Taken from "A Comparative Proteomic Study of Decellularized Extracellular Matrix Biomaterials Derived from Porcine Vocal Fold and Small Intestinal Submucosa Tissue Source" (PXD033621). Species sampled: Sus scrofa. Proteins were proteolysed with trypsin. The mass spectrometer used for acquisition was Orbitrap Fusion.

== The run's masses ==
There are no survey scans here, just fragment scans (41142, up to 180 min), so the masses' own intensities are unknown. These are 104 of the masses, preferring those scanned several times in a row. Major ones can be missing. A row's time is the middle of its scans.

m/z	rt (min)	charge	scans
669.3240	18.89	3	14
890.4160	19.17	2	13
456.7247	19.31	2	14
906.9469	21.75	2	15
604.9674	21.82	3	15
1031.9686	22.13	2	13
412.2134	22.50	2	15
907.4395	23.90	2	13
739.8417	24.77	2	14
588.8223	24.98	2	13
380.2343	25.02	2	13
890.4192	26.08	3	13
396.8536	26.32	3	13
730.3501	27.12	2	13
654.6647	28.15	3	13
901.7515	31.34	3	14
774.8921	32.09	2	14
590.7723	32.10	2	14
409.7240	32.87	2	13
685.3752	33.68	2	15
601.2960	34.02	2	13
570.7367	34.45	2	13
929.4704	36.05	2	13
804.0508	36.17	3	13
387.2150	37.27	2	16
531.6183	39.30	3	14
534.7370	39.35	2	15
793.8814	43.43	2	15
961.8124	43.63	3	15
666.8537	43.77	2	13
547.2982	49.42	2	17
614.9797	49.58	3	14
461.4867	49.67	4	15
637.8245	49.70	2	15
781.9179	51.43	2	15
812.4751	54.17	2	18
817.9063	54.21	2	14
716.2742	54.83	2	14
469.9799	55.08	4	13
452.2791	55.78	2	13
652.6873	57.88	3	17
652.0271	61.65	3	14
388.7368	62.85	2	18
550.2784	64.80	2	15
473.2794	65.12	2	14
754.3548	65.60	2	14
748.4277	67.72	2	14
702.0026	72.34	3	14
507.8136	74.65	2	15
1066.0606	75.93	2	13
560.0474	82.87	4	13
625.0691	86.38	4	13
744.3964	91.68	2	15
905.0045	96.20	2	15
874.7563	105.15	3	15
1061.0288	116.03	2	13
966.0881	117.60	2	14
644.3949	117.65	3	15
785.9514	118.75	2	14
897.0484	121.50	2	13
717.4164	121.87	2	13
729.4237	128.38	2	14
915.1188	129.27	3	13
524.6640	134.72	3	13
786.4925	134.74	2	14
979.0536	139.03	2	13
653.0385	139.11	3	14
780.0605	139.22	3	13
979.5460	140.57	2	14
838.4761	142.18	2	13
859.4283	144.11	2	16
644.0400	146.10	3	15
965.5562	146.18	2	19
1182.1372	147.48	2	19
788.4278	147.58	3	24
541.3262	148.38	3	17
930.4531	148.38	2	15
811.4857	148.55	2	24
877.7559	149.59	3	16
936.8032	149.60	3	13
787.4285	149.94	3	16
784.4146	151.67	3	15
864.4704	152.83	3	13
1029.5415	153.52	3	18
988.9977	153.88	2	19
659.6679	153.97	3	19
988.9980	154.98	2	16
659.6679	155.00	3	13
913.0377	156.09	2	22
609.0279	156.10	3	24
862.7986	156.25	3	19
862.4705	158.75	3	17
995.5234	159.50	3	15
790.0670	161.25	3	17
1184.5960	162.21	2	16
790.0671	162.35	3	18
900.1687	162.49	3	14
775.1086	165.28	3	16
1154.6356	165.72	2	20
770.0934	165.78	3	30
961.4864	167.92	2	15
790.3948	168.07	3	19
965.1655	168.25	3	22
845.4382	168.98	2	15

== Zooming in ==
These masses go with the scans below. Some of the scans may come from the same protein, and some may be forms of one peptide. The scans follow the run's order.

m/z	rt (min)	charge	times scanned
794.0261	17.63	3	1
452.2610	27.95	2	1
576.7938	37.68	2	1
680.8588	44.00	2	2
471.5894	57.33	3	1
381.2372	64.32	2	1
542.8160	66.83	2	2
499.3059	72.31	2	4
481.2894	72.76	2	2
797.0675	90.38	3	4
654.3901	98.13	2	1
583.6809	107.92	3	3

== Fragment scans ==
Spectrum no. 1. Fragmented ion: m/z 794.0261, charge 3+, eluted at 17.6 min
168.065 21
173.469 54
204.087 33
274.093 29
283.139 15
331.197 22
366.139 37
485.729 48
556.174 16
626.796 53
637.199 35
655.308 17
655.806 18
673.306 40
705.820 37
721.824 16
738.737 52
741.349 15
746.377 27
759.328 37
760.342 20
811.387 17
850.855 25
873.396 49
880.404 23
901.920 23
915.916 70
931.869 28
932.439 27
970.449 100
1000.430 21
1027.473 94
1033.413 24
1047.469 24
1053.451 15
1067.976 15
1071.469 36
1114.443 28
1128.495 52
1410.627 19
Fragment matches: -
Hits: no confident match

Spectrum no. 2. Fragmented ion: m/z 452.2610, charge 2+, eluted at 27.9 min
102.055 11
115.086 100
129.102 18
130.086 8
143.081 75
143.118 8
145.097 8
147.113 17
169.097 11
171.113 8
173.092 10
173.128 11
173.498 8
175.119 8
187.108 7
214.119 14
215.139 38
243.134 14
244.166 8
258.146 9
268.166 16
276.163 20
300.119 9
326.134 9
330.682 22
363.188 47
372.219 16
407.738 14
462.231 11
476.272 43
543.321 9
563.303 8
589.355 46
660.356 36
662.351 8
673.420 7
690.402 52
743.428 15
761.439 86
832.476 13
Fragment matches:
ion	m/z
y1 +K	147.113
y3 +SE	363.188
y4 +L	476.272
y5 +L	589.355
y6 +T	690.402
y7 +A	761.439
y8 +A	832.476
b2 +AA	143.081
b3 +A	214.119
y1-H2O	129.102
y1-NH3	130.086
y2-H2O	258.146
y7-H2O	743.428
y7-H2O²⁺	372.219
y8-H2O²⁺	407.738
a2	115.086
internal AT-CO	145.097
internal AT	173.092
internal TL	215.139
imm. E	102.055
Hits:
1. AAATLLSEK - almost certain, 99%

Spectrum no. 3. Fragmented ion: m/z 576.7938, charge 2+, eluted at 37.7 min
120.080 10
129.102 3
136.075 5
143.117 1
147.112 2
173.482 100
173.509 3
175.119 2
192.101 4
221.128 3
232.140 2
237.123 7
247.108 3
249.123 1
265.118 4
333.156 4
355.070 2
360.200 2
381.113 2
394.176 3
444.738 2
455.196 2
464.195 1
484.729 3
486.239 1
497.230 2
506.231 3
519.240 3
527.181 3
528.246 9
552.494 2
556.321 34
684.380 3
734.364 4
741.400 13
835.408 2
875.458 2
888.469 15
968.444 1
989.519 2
Fragment matches:
ion	m/z
y1 +R	175.119
y2 +G	232.140
y3 +Q	360.200
y5 +PV	556.321
y6 +Q	684.380
y7 +G	741.400
y8 +F	888.469
y8²⁺	444.738
y9 +T	989.519
b2 +YT	265.118
b2-H2O	247.108
b3-H2O	394.176
a2	237.123
internal FGQ	333.156
imm. F	120.080
imm. Y	136.075
Hits:
1. YTFGQPVQGR - almost certain, 99%

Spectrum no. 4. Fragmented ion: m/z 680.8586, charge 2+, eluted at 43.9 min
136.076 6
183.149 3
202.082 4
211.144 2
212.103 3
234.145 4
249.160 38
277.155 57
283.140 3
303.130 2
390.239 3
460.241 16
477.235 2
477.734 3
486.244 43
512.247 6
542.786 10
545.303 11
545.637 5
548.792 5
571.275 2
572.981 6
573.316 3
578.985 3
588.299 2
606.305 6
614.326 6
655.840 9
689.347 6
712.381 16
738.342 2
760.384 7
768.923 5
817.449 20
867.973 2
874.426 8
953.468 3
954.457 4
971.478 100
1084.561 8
Fragment matches:
ion	m/z
y2 +SK	234.145
y4 +PE	460.241
y5 +Q	588.299
y6 +T	689.347
y7 +A	760.384
y8 +N	874.426
y9 +P	971.478
y9²⁺	486.244
y10 +I	1084.561
y10²⁺	542.786
b2 +YL	277.155
b3 +I	390.239
y5-NH3	571.275
y9-H2O	953.468
y9-NH3	954.457
y9-H2O²⁺	477.235
y9-NH3²⁺	477.734
a2	249.160
internal IP-CO	183.149
internal IP	211.144
internal PN	212.103
internal PNA	283.140
internal PNATQ	512.247
imm. Y	136.076
Hits:
1. YLIPNATQPESK - almost certain, 99%

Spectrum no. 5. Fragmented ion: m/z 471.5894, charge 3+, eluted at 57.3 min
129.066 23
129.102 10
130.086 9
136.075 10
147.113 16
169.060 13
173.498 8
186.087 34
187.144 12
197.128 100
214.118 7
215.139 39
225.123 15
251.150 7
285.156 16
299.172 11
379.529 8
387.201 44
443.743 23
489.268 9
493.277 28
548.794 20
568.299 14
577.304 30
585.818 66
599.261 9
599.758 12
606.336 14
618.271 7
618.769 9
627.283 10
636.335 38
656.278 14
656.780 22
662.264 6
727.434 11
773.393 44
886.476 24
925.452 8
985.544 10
Fragment matches:
ion	m/z
y1 +K	147.113
y4 +ENV	489.268
y5 +F	636.335
y6 +H	773.393
y6²⁺	387.201
y7 +L	886.476
y7²⁺	443.743
y8 +V	985.544
y8²⁺	493.277
y10²⁺ +GQ	585.818
y1-H2O	129.102
y1-NH3	130.086
y9-NH3²⁺	548.794
y10-NH3²⁺	577.304
b2-H2O	225.123
a2	215.139
internal GQ	186.087
internal NV	214.118
internal LH	251.150
internal GQV	285.156
internal IGQ	299.172
Hits:
1. EIGQVLHFENVK - almost certain, 99%

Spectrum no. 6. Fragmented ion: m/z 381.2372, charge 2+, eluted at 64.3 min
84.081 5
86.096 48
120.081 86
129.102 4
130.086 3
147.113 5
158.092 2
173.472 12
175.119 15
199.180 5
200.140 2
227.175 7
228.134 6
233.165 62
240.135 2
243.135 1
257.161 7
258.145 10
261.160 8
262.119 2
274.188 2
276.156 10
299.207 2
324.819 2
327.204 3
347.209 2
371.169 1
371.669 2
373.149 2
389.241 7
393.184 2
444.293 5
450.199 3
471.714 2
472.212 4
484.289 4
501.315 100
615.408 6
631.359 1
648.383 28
Fragment matches:
ion	m/z
y1 +R	175.119
y2 +V	274.188
y4 +GL	444.293
y5 +G	501.315
y6 +F	648.383
b2 +LF	261.160
y1-NH3	158.092
y2-NH3	257.161
y5-NH3	484.289
y6-NH3	631.359
a2	233.165
internal GGL	228.134
internal FGG	262.119
internal GGLV	327.204
imm. L/I	86.096
imm. F	120.081
Hits:
1. LFGGLVR - almost certain, 98%

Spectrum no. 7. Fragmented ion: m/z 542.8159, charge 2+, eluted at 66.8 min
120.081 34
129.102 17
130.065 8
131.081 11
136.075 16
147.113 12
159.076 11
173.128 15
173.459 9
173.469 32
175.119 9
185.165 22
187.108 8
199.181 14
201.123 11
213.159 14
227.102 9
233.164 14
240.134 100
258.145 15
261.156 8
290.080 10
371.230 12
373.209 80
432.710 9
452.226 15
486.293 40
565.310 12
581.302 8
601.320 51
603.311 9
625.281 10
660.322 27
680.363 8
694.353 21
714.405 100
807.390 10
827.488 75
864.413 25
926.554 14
Fragment matches:
ion	m/z
y1 +K	147.113
y3 +PE	373.209
y4 +L	486.293
y5 +D	601.320
y6 +L	714.405
y7 +L	827.488
y8 +V	926.554
b2 +GT	159.076
b3 +V	258.145
b4 +L	371.230
y1-H2O	129.102
b3-H2O	240.134
a2	131.081
internal TV-CO	173.128
internal VL-CO	185.165
internal TV	201.123
internal VL	213.159
internal PE	227.102
Hits:
1. GTVLLDLPEK - almost certain, 99%

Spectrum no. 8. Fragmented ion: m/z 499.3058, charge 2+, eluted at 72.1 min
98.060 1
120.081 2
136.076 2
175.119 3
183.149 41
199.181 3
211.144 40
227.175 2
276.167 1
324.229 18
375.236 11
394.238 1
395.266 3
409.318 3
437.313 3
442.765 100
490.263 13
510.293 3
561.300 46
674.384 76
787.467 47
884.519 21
Fragment matches:
ion	m/z
y1 +R	175.119
y2 +T	276.167
y3 +V	375.236
y4 +D	490.263
y5 +A	561.300
y6 +L	674.384
y7 +L	787.467
y7²⁺	394.238
y8 +P	884.519
y8²⁺	442.765
b2 +IP	211.144
b3 +L	324.229
b4 +L	437.313
a2	183.149
a4	409.318
internal LL-CO	199.181
internal LL	227.175
internal PLLA	395.266
internal PLLAD	510.293
Hits:
1. IPLLADVTR - almost certain, 99%

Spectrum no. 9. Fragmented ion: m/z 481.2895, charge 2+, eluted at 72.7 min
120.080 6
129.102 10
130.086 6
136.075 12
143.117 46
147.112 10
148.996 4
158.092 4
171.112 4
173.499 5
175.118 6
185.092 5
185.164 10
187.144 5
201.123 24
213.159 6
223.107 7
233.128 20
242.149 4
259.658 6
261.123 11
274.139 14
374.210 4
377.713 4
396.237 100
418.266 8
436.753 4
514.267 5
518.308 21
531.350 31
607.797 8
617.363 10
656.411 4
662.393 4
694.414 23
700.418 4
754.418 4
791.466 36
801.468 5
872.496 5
Fragment matches:
ion	m/z
y1 +K	147.112
y4 +GTL	418.266
y5 +L	531.350
y6 +Y	694.414
y7 +P	791.466
y7²⁺	396.237
b2 +GI	171.112
y1-H2O	129.102
y1-NH3	130.086
y4-NH3²⁺	201.123
a2	143.117
internal PY-CO	233.128
internal PY	261.123
internal IPY	374.210
imm. Y	136.075
Hits:
1. GIPYLGTLK - almost certain, 99%

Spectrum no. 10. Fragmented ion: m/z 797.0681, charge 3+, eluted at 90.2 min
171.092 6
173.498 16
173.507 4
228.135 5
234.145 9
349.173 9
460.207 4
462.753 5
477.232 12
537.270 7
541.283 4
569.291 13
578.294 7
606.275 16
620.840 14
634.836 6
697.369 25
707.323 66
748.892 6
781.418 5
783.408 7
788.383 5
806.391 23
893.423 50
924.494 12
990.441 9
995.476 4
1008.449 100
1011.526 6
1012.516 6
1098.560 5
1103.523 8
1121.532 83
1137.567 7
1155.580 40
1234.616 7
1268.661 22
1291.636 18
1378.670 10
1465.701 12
Fragment matches: -
Hits: no reliable match

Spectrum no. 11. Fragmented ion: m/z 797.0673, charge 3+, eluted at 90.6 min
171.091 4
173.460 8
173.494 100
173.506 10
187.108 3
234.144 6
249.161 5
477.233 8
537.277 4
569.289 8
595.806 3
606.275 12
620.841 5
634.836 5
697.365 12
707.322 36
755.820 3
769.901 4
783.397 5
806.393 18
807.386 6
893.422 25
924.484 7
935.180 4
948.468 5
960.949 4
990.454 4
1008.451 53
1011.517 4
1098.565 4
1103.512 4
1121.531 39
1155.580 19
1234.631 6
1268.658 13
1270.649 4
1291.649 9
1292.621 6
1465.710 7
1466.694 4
Fragment matches: -
Hits: unidentified

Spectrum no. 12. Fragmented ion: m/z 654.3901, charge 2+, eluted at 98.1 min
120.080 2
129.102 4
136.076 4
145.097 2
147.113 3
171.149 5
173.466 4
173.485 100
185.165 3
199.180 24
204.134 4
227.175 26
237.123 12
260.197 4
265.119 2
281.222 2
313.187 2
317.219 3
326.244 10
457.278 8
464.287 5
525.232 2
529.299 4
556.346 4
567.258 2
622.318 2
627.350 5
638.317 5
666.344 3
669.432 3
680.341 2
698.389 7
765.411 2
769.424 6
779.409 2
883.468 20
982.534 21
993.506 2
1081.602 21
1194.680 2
Fragment matches:
ion	m/z
y1 +K	147.113
y2 +G	204.134
y3 +I	317.219
y4 +F	464.287
y5 +Y	627.350
y6 +A	698.389
y7 +A	769.424
y8 +N	883.468
y9 +V	982.534
y10 +V	1081.602
y11 +L	1194.680
b2 +IL	227.175
b3 +V	326.244
y1-H2O	129.102
a2	199.180
internal VVN	313.187
imm. F	120.080
imm. Y	136.076
Hits:
1. ILVVNAAYFIGK - almost certain, 99%

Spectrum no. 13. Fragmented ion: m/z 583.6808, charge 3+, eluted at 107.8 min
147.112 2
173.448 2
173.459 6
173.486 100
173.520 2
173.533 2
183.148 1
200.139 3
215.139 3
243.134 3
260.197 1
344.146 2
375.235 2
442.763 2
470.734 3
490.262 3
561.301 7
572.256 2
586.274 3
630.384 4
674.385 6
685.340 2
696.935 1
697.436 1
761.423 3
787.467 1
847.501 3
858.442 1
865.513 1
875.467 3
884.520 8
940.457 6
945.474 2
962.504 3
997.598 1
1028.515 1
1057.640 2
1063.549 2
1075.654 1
Relative to scan 8, this peptide measures about 751.42 Da heavier. The peaks in common include that scan's y3, y4, y5, y6, y7, y8 and y8²⁺. Moved by the same mass: scan 8's b3 to 1075.654 (b11 here).
Fragment matches:
ion	m/z
y3 +VTR	375.235
y4 +D	490.262
y5 +A	561.301
y6 +L	674.385
y7 +L	787.467
y8 +P	884.520
y8²⁺	442.763
y9 +I	997.598
y13²⁺	696.935
b9	865.513
b11 +PL	1075.654
b13²⁺ +LA	630.384
b9-H2O	847.501
b11-H2O	1057.640
y13²⁺ 13C	697.436
Hits:
1. EGGLGPLKIPLLADVTR - almost certain, 99%
Likely co-fragmented peptide: LELDDVTSNMEQIIK (3+, m/z 583.30): y1 147.112, b2 243.134, y2 260.197, b5 586.274, b6 685.340, y6 761.423, y7 875.467, y8 962.504, y9 1063.549

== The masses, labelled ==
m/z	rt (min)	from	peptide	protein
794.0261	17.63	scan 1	unknown	-
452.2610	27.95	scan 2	AAATLLSEK	SLC4A1
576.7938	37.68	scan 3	YTFGQPVQGR	OVOS protein (A0A8D0UBA5)
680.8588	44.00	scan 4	YLIPNATQPESK	14-3-3 protein beta/alpha (A0A480LG53)
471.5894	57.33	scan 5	EIGQVLHFENVK	SERPINB5
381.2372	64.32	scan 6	LFGGLVR	SLC4A1
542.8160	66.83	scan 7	GTVLLDLPEK	SLC4A1
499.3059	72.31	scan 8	IPLLADVTR	PRDX2
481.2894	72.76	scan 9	GIPYLGTLK	OVOS protein (A0A8D0UBA5)
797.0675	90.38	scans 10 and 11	unknown	-
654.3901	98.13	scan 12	ILVVNAAYFIGK	SERPINB5
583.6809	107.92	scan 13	EGGLGPLKIPLLADVTR	PRDX2

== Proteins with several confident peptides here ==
- Scans 2, 6 and 7: 3 peptides of Anion exchange protein (SLC4A1, A0A8D0QBD2). These scans cover residues 129-138, 306-314 and 403-409 of its 930 residues.
- Scans 3 and 9: 2 peptides of OVOS protein (A0A8D0UBA5). These scans cover residues 241-250 and 349-357 of its 1445 residues.
- Scans 5 and 12: 2 peptides of Serpin B5 (SERPINB5, F1SMW3). These scans cover residues 53-64 and 159-170 of its 375 residues.
- Scans 8 and 13: 2 peptides of Peroxiredoxin-2 (PRDX2, P52552). These scans cover residues 54-70 of its 127 residues.